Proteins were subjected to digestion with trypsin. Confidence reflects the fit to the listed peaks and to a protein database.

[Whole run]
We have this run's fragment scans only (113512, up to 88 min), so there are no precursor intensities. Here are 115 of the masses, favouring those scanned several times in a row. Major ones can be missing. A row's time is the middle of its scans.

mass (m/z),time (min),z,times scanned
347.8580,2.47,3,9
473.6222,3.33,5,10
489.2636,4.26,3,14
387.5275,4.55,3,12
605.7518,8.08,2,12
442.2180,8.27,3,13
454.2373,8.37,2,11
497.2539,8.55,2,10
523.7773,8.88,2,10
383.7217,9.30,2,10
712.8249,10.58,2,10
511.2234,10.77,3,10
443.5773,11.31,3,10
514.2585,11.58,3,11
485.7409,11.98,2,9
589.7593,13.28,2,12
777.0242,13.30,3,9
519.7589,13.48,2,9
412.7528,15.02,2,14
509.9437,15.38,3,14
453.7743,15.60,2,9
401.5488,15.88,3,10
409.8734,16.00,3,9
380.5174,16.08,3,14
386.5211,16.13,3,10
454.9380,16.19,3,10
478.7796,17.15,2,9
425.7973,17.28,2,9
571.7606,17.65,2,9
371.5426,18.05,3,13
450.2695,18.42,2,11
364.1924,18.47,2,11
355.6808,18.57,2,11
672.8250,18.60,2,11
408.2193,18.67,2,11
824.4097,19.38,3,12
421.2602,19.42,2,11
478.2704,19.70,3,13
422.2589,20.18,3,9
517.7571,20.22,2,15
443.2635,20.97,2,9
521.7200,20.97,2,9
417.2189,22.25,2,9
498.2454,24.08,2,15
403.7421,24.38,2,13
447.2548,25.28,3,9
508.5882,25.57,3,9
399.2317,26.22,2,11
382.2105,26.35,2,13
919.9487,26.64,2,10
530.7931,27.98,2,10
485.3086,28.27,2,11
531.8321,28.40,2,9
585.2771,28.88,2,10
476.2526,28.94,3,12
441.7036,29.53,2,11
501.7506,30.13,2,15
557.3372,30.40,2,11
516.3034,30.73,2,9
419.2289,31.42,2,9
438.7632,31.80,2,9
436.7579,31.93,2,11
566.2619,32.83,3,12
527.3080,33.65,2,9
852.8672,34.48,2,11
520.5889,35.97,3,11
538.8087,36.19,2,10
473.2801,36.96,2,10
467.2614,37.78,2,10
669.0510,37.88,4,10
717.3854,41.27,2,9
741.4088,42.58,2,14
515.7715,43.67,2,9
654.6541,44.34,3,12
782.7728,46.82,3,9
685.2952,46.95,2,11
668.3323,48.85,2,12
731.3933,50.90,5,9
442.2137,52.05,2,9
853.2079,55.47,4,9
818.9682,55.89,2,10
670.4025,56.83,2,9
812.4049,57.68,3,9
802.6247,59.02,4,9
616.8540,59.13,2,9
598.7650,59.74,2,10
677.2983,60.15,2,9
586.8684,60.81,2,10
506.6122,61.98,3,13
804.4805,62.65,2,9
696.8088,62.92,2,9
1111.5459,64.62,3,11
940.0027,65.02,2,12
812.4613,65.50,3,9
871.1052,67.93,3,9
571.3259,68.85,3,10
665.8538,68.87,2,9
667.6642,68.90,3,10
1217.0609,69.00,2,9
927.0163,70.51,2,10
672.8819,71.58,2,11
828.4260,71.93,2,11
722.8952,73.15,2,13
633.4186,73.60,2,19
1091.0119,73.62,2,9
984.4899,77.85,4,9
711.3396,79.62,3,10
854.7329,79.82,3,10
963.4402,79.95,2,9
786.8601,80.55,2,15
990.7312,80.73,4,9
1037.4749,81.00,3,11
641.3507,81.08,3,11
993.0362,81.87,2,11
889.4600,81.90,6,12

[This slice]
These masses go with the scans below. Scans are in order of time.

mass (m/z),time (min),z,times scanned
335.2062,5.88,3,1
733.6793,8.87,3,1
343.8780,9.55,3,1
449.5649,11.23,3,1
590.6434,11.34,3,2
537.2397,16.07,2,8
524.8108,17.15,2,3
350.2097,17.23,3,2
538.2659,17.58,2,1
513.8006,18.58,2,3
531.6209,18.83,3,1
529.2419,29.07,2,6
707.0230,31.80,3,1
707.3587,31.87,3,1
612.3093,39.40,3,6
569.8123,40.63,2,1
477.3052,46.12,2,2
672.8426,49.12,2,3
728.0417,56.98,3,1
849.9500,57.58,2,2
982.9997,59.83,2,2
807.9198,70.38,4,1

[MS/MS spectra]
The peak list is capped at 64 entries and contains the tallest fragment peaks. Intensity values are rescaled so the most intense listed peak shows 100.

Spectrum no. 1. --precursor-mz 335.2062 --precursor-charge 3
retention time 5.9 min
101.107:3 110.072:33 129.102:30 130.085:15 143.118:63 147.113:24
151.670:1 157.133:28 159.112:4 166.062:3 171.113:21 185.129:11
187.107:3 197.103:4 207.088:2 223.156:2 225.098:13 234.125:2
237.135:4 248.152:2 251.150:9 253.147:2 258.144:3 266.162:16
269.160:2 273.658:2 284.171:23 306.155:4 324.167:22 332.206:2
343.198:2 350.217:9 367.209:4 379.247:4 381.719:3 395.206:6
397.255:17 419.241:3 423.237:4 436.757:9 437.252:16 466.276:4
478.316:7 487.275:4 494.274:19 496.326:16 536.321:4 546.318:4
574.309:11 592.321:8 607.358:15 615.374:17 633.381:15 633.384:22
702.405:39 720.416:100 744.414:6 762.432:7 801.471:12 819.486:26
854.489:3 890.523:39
Identified fragments: y6 (720.416); internal AV-CO (143.118); y6-H2O (702.405); y8 (890.523); imm. H (110.072); y1-H2O (129.102); a2 (157.133); y7 (819.486); y1 (147.113); y2 (284.171); y5 (633.384); internal VSH (324.167); internal AV (171.113); y3 (397.255); y4 (496.326); y8-NH3^2+ (437.252); y2-H2O (266.162); b6 (607.358); y1-NH3 (130.085); internal SH (225.098); y7-H2O (801.471); b2 (185.129); internal HVI (350.217); internal IH (251.150); y8-H2O^2+ (436.757); y4-H2O (478.316); internal AVSH (395.206); internal SH-CO (197.103); y3-H2O (379.247); internal HVIH (487.275); internal VSHV (423.237); internal VSH-H2O (306.155); internal VS-CO (159.112); internal HV (237.135); imm. K (101.107); internal VS (187.107); internal AVS (258.144); internal SH-H2O (207.088); internal IH-CO (223.156)
Candidate sequences: {"LAVSHVIHK": "99%"}

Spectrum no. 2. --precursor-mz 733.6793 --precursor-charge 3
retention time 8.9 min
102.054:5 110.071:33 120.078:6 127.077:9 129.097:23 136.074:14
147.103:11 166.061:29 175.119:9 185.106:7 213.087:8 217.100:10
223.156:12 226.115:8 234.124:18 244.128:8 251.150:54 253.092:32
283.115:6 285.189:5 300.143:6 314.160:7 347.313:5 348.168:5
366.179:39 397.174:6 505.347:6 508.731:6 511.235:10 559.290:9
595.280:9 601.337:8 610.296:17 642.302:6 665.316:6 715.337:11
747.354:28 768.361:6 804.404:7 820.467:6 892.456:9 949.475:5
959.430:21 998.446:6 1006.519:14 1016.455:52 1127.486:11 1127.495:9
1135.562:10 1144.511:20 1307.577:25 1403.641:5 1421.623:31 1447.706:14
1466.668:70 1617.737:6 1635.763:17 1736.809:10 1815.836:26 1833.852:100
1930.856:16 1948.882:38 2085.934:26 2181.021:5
Identified fragments: y16 (1833.852); b2 (251.150); y9 (1016.455); b3 (366.179); y17 (1948.882); imm. H (110.071); internal HD (253.092); y12 (1421.623); y6 (747.354); y18 (2085.934); y16-H2O (1815.836); y11 (1307.577); y8 (959.430); y10 (1144.511); y5 (610.296); y14 (1635.763); y17-H2O (1930.856); imm. Y (136.074); a2 (223.156); y10-NH3 (1127.486); y15 (1736.809); y1 (175.119); b8 (892.456); internal DP (213.087); y9^2+ (508.731); y9-H2O (998.446); y14-H2O (1617.737); b3-H2O (348.168)
Candidate sequences: {"IHDPTTLNYQGPDHGSQYR": "99%"}

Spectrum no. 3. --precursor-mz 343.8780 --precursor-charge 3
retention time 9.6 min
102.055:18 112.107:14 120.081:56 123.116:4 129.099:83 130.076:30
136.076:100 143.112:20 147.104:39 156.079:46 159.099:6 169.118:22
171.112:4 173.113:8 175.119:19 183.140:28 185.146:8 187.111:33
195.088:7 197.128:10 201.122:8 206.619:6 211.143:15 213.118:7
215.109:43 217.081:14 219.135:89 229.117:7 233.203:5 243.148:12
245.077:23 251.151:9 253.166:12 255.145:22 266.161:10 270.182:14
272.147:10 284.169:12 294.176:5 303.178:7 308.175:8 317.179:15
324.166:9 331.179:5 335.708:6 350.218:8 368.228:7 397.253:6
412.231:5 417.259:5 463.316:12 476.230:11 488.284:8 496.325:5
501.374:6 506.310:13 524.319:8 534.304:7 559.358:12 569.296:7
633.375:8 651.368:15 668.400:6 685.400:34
Identified fragments: b2 (211.143); a5 (506.310); y2 (284.169); y2-H2O (266.161); b6 (633.375); b5 (534.304); y3 (397.253); y4 (496.325)
Candidate sequences: {"[Delta:H(2)C(2)]-LAVSHVIHK": "35%"}

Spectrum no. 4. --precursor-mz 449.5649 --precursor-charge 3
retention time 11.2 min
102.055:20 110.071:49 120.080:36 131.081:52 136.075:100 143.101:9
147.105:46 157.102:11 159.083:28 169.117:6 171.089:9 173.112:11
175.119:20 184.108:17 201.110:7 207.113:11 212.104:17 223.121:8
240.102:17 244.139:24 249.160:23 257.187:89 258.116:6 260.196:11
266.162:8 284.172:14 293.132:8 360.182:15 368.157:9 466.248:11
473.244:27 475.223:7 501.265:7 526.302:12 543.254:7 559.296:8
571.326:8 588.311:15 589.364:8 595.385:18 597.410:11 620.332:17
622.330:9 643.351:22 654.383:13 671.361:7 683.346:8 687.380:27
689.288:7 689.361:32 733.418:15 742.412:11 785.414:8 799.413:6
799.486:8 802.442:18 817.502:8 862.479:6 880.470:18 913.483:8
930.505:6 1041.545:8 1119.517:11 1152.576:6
Identified fragments: imm. Y (136.075); a2 (131.081); imm. H (110.071); y5 (689.361); imm. E (102.055); y6 (802.442); y2 (284.172); y4 (526.302); y2-H2O (266.162); y8-NH3 (1041.545); y6-NH3 (785.414); y7-NH3 (913.483); internal YELH (543.254); y7 (930.505)
Candidate sequences: {"SAEQQLYELHK with an M+1 precursor": "90%"}

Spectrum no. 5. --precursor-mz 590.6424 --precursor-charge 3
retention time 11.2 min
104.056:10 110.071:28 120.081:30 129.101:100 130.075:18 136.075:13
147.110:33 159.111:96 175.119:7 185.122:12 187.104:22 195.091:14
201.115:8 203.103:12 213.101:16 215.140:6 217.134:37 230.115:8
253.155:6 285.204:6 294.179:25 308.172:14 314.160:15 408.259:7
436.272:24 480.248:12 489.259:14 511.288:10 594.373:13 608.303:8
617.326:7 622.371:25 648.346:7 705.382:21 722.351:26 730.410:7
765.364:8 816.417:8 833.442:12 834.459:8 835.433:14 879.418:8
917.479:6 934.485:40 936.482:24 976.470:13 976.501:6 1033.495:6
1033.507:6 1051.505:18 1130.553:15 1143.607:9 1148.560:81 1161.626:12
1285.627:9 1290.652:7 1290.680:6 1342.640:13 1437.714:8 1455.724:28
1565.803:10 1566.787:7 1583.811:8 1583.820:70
Identified fragments: y1-H2O (129.101); a2 (159.111); y10 (1148.560); y14 (1583.820); imm. F (120.081); imm. H (110.071); y13 (1455.724); y6 (722.351); b6 (622.371); y2 (294.179); y8 (936.482); y9 (1051.505); y10-H2O (1130.553); internal LGH (308.172); y7 (835.433); a6 (594.373); y12 (1342.640); y15-NH3^2+ (833.442); y4 (480.248); y14-H2O (1565.803); y11 (1285.627); b8 (834.459); y5 (608.303); y13-H2O (1437.714); y14-NH3 (1566.787); b9-H2O (917.479); b12 (1290.680); y9-H2O (1033.495); internal TL (215.140)
Candidate sequences: {"SVKLGHPDTLNQGEFK": "99%"}

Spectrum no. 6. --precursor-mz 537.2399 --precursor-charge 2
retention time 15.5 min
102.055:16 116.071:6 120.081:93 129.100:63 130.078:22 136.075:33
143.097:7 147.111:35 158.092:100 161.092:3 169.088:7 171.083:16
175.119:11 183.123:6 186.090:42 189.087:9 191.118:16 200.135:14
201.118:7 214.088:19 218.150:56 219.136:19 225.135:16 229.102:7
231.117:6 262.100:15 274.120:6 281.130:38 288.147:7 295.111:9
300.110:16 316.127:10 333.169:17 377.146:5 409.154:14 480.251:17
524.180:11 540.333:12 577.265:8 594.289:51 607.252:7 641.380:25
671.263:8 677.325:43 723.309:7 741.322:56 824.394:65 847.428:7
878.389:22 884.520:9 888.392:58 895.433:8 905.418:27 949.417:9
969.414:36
Identified fragments: a2 (158.092); imm. F (120.081); y7-CH4SO (824.394); y7 (888.392); y6 (741.322); y2 (218.150); y5 (594.289); y6-CH4SO (677.325); b2 (186.090); y1 (147.111); y4 (480.251); internal FM[Oxidation]N (409.154); internal M[Oxidation]NFD (524.180); b3-NH3 (316.127); internal FM[Oxidation] (295.111); y5-NH3 (577.265); y8-CH4SO (895.433); y6-H2O (723.309); internal NFD (377.146)
Candidate sequences: {"NAFM[Oxidation]NFDAK": "99%"}

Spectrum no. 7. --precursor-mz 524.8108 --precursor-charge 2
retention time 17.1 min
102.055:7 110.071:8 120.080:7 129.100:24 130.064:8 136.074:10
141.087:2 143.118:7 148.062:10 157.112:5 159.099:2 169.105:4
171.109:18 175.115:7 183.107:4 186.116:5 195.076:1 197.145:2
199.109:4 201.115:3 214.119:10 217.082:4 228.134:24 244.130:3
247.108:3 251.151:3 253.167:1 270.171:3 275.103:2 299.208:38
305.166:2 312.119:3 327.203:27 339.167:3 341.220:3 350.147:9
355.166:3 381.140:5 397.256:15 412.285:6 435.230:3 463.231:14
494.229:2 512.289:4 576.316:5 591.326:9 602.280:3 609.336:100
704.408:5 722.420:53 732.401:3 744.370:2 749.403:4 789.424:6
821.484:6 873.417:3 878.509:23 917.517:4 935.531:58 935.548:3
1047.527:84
Identified fragments: y5 (609.336); y9 (935.531); y6 (722.420); a4 (299.208); b4 (327.203); b3 (228.134); y8 (878.509); y3 (397.256); internal IPDH (463.231); internal GGV (214.119); y5-H2O (591.326); internal PDH (350.147); imm. H (110.071); a2 (143.118); b8 (789.424); y7 (821.484); y6-H2O (704.408); y9-H2O (917.517); internal HL (251.151)
Candidate sequences: {"LGGVIPDHLK": "99%"}

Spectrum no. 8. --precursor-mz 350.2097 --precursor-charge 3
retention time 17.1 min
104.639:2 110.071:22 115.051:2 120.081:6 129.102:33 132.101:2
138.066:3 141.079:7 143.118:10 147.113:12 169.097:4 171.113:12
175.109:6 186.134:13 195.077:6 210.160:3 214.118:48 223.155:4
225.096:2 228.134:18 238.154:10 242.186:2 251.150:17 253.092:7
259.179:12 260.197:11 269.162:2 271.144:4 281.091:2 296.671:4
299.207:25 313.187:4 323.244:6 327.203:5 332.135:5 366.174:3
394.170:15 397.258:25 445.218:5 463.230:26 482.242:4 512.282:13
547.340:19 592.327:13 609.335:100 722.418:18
The same neutral mass as scan 7, at another charge and at about the same time. Shared peaks include scan 7's b3, b4, y3, y5 and y6.
Identified fragments: y5 (609.335); internal GGV (214.118); y1-H2O (129.102); internal IPDH (463.230); a4 (299.207); y3 (397.258); imm. H (110.071); b3 (228.134); y6 (722.418); internal HL (251.150); y4 (512.282); b2 (171.113); y1 (147.113); y2 (260.197); a2 (143.118); internal DH (253.092); b4 (327.203); internal HL-CO (223.155); internal DHL (366.174); y2-H2O (242.186); internal GG (115.051); internal DH-CO (225.096)
Candidate sequences: {"LGGVIPDHLK": "99%"}

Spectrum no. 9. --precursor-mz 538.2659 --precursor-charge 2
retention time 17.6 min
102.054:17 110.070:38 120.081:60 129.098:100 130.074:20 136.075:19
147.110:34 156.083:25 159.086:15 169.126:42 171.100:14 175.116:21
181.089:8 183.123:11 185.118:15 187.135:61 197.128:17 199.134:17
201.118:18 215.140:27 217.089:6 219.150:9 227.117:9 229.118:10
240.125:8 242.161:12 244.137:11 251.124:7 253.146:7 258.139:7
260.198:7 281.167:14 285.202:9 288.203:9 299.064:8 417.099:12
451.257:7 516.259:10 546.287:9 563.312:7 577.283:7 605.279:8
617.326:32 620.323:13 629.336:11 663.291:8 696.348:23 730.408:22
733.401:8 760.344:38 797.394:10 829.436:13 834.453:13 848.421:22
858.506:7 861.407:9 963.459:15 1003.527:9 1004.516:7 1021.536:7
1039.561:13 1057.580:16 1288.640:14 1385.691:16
Identified fragments: imm. F (120.081); y7 (760.344); imm. H (110.070); b2 (215.140); y7-CH4SO (696.348); b2-H2O (197.128); y8-CH4SO (797.394); y5 (516.259); y8 (861.407); y6 (663.291)
Candidate sequences: {"TITPM[Oxidation]GGFVH": "70%"}

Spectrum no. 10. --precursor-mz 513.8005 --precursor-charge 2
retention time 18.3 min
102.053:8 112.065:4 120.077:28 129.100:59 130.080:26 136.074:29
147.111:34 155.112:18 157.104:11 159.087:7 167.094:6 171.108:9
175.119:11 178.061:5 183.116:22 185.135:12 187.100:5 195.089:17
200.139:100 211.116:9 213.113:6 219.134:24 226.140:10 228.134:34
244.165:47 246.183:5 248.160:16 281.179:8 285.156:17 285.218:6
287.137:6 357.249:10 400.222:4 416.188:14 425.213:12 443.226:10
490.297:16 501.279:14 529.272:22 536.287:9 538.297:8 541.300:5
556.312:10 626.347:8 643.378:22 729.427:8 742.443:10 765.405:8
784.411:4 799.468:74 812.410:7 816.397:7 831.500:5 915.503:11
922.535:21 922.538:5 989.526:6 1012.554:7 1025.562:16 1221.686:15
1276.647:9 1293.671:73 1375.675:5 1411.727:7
Identified fragments: a2 (200.139); y8 (799.468); y2 (244.165); y1 (147.111); b2 (228.134); y6 (643.378); b3 (285.156); y7 (742.443); y3 (357.249); y6-NH3 (626.347); internal QSA (287.137); internal QSAL (400.222)
Candidate sequences: {"NLGVQSALPK": "99%"}
Likely co-fragmented peptide: RDGSLPWLRPDTK (3+), giving y2 (248.160); b4 (416.188); b5 (529.272); y6 (729.427); y7 (915.503); y8 (1012.554); b11 (1293.671)

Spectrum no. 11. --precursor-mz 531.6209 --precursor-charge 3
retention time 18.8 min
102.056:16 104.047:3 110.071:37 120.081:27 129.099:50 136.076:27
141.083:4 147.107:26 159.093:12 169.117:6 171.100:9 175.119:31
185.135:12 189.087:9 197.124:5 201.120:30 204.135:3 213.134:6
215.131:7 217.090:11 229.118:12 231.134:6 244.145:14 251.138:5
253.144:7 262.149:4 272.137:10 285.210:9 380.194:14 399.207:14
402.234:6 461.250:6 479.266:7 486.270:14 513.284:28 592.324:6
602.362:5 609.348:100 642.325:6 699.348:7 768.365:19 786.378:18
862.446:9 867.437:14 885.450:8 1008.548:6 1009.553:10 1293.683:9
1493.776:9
Identified fragments: y5 (609.348); imm. H (110.071); y1 (175.119); internal LHVY (513.284); imm. Y (136.076); b7-H2O (768.365); b7 (786.378); a1 (102.056); b8-H2O (867.437); b3 (380.194); y3 (399.207); y2-H2O (244.145); b8 (885.450); b4 (479.266); b6 (699.348); b5 (642.325); y5-NH3 (592.324); b4-H2O (461.250); y2 (262.149)
Candidate sequences: {"ELHVYGSVVPLHSR": "99%"}

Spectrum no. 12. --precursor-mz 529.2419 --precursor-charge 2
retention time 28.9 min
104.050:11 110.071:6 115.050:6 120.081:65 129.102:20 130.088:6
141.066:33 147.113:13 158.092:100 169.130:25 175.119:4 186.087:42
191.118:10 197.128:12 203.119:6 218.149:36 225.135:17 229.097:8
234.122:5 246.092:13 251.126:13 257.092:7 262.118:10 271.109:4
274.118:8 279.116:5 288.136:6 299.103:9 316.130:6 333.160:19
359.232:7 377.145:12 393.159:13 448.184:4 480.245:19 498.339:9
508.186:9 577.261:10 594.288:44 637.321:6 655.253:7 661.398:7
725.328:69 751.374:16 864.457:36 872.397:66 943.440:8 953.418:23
Against scan 6, the neutral mass is about 16.00 Da lighter. Recurring here: that scan's b2, y1, y2, y4 and y5. Shifted by that mass: scan 6's y6 to 725.328, y7 to 872.397.
Identified fragments: a2 (158.092); y6 (725.328); y7 (872.397); imm. F (120.081); y5 (594.288); b2 (186.087); y2 (218.149); y1-H2O (129.102); y4 (480.245); internal MN (246.092); y1 (147.113); internal FMN (393.159); internal NFD (377.145); internal NF (262.118); y5-NH3 (577.261); internal MNFD (508.186); y8 (943.440); b3-NH3 (316.130); y1-NH3 (130.088); internal NF-CO (234.122); internal FM (279.116); internal NFDA (448.184)
Candidate sequences: {"NAFMNFDAK": "99%"}

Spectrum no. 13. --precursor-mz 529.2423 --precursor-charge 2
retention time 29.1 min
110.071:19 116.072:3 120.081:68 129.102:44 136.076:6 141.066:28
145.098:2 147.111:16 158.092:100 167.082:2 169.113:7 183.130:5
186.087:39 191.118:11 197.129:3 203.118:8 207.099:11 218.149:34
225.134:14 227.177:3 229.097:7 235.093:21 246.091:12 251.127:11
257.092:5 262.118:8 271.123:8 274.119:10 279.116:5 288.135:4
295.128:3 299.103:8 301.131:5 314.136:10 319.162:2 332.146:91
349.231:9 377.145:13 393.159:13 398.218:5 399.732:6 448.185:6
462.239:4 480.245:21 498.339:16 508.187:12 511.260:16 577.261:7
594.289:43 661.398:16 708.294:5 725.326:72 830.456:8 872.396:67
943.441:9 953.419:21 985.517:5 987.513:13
The same precursor as scan 12 and at about the same time. Shared peaks include scan 12's b2, y1, y2, y4, y5, y6, y7 and y8.
Identified fragments: a2 (158.092); y6 (725.326); imm. F (120.081); y7 (872.396); y1-H2O (129.102); y5 (594.289); b2 (186.087); y2 (218.149); y4 (480.245); y1 (147.111); internal FMN (393.159); internal NFD (377.145); internal MNFD (508.187); internal MN (246.091); y8 (943.441); internal NF (262.118); y5-NH3 (577.261); internal NFDA (448.185); internal FM (279.116); y4-H2O (462.239)
Candidate sequences: {"NAFMNFDAK": "99%"}

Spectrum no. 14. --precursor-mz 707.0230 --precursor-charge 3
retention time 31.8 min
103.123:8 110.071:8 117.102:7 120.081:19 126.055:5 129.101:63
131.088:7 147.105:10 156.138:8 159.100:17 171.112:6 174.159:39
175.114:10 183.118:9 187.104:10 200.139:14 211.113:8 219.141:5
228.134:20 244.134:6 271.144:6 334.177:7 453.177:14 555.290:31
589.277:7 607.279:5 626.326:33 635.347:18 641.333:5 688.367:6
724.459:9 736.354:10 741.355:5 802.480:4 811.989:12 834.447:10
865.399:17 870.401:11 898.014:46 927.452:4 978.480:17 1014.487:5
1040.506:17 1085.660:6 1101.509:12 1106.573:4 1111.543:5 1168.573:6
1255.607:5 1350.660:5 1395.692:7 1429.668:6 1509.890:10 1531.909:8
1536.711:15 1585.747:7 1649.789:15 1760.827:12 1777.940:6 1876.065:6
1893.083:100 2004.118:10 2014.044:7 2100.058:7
Identified fragments: b2 (228.134); imm. F (120.081); y6 (865.399); y7 (978.480); y12 (1536.711); y13 (1649.789); a2 (200.139); y14-NH3 (1760.827); y5 (736.354); imm. H (110.071); y8 (1106.573)
Candidate sequences: {"QVLQLGEDEKLEFYNHR with an M+1 precursor": "95%"}

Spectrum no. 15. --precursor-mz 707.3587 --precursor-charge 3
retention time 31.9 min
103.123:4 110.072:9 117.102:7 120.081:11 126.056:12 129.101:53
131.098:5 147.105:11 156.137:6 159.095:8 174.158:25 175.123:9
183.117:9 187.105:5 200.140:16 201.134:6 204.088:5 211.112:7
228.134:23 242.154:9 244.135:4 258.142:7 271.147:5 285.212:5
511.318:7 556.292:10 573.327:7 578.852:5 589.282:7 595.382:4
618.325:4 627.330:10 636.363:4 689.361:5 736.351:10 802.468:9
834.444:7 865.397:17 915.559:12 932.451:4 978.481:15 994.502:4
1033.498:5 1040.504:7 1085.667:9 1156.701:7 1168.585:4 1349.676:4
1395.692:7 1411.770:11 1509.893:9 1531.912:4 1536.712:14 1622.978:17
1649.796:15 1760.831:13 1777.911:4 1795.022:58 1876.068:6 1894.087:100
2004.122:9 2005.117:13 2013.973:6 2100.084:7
Identified fragments: b2 (228.134); y6 (865.397); a2 (200.140); y7 (978.481); y13 (1649.796); y12 (1536.712); y14-NH3 (1760.831); imm. F (120.081); y5 (736.351); imm. H (110.072); y4 (589.282)
Candidate sequences: {"QVLQLGEDEKLEFYNHR with an M+2 precursor": "90%"}

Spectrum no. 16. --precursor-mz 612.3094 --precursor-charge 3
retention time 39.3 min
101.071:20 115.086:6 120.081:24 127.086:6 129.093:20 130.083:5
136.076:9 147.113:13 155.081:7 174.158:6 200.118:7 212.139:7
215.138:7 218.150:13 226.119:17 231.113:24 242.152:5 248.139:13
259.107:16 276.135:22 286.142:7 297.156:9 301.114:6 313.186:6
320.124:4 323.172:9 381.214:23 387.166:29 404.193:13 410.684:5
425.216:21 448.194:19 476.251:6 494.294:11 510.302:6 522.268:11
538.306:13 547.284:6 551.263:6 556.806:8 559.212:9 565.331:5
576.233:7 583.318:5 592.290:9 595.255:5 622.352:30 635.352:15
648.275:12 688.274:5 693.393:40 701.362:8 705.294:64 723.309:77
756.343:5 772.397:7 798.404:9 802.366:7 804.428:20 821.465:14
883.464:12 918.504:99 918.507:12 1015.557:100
Identified fragments: y10 (1015.557); y9 (918.504); b6 (723.309); b6-H2O (705.294); y7 (693.393); y6 (622.352); b3-NH3 (387.166); imm. F (120.081); y3 (381.214); b2 (276.135); internal PQAGA (425.216); y8-NH3 (804.428); a1 (101.071); internal PQ (226.119); b2-NH3 (259.107); y2 (218.150); y1 (147.113); b3 (404.193); a2 (248.139); b5-H2O (648.275); internal PPQAGA (522.268); y4 (494.294); imm. Y (136.076); internal PPQ (323.172); internal PQA (297.156); y11^2+ (556.806); internal GP (155.081); internal GP-CO (127.086); internal AGAI (313.186); b4 (551.263); internal GAI (242.152); y5 (565.331); internal FDG (320.124)
Candidate sequences: {"QFQFDGPPPQAGAIYAK": "99%"}

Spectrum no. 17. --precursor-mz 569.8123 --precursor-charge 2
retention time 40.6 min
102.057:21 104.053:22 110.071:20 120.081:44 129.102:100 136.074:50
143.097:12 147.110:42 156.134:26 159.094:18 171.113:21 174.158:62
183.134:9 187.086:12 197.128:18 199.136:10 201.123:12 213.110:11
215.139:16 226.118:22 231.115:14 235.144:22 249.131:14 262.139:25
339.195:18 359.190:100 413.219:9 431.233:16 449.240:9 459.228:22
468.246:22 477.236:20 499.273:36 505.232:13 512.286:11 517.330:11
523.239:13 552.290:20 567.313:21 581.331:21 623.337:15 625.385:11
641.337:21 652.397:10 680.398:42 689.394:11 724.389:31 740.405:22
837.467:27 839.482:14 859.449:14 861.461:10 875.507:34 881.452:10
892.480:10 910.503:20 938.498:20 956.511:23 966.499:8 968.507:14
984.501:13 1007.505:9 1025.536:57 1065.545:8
Identified fragments: y1-H2O (129.102); y9 (1025.536); imm. Y (136.074); y1 (147.110); y6 (724.389); y7 (837.467); imm. M (104.053); b2 (171.113); internal YEAL (477.236); y5 (623.337); y8 (968.507); y9-H2O (1007.505)
Candidate sequences: {"IGMLTYEALK": "99%"}

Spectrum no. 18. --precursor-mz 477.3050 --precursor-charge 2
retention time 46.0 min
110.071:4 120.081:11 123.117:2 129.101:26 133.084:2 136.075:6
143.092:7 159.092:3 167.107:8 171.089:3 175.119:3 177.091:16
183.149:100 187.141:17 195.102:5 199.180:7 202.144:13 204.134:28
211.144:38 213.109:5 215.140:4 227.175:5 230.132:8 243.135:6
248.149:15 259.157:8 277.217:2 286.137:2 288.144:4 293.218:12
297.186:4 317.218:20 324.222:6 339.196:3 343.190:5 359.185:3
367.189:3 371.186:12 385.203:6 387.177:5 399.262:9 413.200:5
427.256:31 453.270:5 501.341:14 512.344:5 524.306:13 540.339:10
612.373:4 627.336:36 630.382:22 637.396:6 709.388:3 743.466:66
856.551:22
Identified fragments: a2 (183.149); y7 (743.466); b2 (211.144); internal IIEA (427.256); y2 (204.134); y1-H2O (129.101); y8 (856.551); y6 (630.382); y3 (317.218); y5 (501.341); b5 (524.306); internal II-CO (199.180); b6 (637.396); internal IE (243.135); internal II (227.175); b4 (453.270); internal IE-CO (215.140); y6-H2O (612.373)
Candidate sequences: {"PIIEALIGK": "99%"}

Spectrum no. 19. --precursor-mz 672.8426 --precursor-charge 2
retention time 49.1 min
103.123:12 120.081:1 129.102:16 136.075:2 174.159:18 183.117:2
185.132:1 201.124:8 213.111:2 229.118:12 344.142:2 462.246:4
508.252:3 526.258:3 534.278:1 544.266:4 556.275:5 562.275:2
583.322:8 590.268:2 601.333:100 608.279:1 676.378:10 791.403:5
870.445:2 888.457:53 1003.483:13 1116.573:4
Identified fragments: y7 (888.457); y8 (1003.483); b2 (229.118); y5 (676.378); a2 (201.124); y6 (791.403); y9 (1116.573); y3 (462.246); internal DID (344.142); y7-H2O (870.445)
Candidate sequences: {"LDIDPDTITWR": "95%"}

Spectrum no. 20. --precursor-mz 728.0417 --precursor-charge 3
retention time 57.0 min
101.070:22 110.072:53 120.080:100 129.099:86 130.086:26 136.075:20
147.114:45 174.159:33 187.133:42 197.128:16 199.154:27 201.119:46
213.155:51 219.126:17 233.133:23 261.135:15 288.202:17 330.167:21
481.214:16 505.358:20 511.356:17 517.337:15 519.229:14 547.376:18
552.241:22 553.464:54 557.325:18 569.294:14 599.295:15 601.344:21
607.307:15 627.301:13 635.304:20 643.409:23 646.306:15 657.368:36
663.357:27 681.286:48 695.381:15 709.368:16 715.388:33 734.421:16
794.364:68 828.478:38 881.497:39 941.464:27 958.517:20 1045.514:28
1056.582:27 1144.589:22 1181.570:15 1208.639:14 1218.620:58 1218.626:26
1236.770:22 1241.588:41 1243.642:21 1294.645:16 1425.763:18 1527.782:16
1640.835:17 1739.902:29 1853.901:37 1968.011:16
Identified fragments: imm. F (120.080); b7 (794.364); imm. H (110.072); b6 (681.286); y1 (147.114); y7 (828.478); y6 (715.388); y9 (1056.582); y1-NH3 (130.086); b5 (552.241); imm. Q (101.070); y5 (601.344)
Candidate sequences: {"DIDHAELFGQDLLNHGFIK": "90%"}

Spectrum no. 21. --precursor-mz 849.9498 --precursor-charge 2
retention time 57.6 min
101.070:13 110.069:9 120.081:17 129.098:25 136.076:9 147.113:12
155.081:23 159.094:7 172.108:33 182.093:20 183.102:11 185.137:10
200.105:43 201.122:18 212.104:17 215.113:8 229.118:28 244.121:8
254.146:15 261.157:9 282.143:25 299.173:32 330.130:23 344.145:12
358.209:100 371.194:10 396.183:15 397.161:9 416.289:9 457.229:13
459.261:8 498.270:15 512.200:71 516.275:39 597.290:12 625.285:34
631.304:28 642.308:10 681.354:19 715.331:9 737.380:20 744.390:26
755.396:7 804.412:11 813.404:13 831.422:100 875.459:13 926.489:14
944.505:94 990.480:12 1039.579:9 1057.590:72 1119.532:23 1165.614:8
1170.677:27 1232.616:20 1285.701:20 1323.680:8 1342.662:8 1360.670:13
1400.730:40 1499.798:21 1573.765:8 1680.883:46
Identified fragments: y3 (358.209); y8 (831.422); y9 (944.505); y10 (1057.590); b5-NH3 (512.200); b2 (200.105); y13 (1400.730); y5 (516.275); b6-NH3 (625.285); a2 (172.108); b3 (299.173); internal DL (229.118); y6 (631.304); y11 (1170.677); y7 (744.390); b3-NH3 (282.143); internal VDD (330.130); y14 (1499.798); y12 (1285.701); b7-H2O (737.380); b2-H2O (182.093); internal LS (201.122); internal PN (212.104); y5-H2O (498.270); y9-H2O (926.489); internal DDLL (457.229); y8-H2O (813.404); a1 (101.070); y1 (147.113); internal DDL (344.145); b6 (642.308); y2 (261.157); y10-H2O (1039.579); y4 (459.261); b11-H2O (1165.614); b13-H2O (1323.680); b7 (755.396)
Candidate sequences: {"QAVDDLLLSLDGTPNK": "99%"}

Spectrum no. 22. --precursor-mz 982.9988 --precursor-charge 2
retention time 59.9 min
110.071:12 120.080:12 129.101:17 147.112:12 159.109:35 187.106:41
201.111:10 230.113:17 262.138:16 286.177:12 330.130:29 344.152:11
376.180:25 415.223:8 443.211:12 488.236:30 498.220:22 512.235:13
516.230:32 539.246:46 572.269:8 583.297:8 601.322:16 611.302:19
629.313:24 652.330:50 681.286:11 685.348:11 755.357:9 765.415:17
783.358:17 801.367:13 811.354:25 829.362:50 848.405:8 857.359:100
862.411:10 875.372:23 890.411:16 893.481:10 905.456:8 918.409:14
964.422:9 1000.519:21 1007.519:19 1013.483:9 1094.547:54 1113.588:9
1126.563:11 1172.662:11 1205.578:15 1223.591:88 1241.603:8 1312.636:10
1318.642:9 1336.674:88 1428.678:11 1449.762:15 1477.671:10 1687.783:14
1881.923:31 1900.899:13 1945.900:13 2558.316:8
Identified fragments: y11 (1336.674); y10 (1223.591); y9 (1094.547); y5 (652.330); y4 (539.246); b2 (187.106); b5 (516.230); a5 (488.236); internal VDD (330.130); y3 (376.180); b6 (629.313); b5-H2O (498.220); y8 (1007.519); b6-H2O (611.302); y1-H2O (129.101); y6 (765.415); y2 (262.138); a6 (601.322); y12 (1449.762); y10-H2O (1205.578); b3 (286.177); internal VDDI (443.211); y1 (147.112); y7 (893.481)
Candidate sequences: {"SVVDDIIESNQILYNDK": "99%"}

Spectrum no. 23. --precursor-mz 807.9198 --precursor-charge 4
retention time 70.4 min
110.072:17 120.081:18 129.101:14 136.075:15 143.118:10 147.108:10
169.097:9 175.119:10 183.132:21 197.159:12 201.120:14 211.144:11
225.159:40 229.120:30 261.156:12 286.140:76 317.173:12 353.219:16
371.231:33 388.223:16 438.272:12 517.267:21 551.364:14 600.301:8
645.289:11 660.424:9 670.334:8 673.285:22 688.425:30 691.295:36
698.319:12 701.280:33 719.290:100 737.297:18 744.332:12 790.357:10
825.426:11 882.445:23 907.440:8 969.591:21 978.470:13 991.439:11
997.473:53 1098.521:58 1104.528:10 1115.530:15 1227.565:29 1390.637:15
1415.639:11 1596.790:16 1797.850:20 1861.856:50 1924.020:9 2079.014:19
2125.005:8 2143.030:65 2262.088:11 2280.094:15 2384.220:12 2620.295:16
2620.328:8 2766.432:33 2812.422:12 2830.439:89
Identified fragments: y26 (2830.439); b3 (286.140); y20 (2143.030); y17 (1861.856); y26-CH4SO (2766.432); b2 (229.120); y17-CH4SO (1797.850); imm. F (120.081); imm. H (110.072); y24 (2620.295); y21 (2280.094); y9 (1115.530); y1-H2O (129.101); a2 (201.120); y8 (978.470); y2 (261.156); y26-H2O (2812.422); internal PIIN (438.272); y21-H2O (2262.088); y20-H2O (2125.005); y7 (907.440)
Candidate sequences: {"LDGLPIINLHPALPGAFDGTTHAIEM[Oxidation]AWNK": "90%"}

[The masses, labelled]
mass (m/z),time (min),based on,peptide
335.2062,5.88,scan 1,LAVSHVIHK
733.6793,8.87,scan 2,IHDPTTLNYQGPDHGSQYR
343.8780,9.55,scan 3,[Delta:H(2)C(2)]-LAVSHVIHK (only a guess)
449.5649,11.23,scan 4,SAEQQLYELHK with an M+1 precursor
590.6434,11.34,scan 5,SVKLGHPDTLNQGEFK
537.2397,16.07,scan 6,NAFM[Oxidation]NFDAK
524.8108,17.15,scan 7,LGGVIPDHLK
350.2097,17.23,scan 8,LGGVIPDHLK
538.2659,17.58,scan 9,TITPM[Oxidation]GGFVH (uncertain)
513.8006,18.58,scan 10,NLGVQSALPK
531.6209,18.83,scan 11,ELHVYGSVVPLHSR
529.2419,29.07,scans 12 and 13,NAFMNFDAK
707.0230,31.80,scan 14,QVLQLGEDEKLEFYNHR with an M+1 precursor
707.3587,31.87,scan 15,QVLQLGEDEKLEFYNHR with an M+2 precursor
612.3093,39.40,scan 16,QFQFDGPPPQAGAIYAK
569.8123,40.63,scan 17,IGMLTYEALK
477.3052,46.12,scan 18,PIIEALIGK
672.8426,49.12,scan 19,LDIDPDTITWR
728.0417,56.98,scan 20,DIDHAELFGQDLLNHGFIK
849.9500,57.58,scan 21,QAVDDLLLSLDGTPNK
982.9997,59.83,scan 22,SVVDDIIESNQILYNDK
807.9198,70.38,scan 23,LDGLPIINLHPALPGAFDGTTHAIEM[Oxidation]AWNK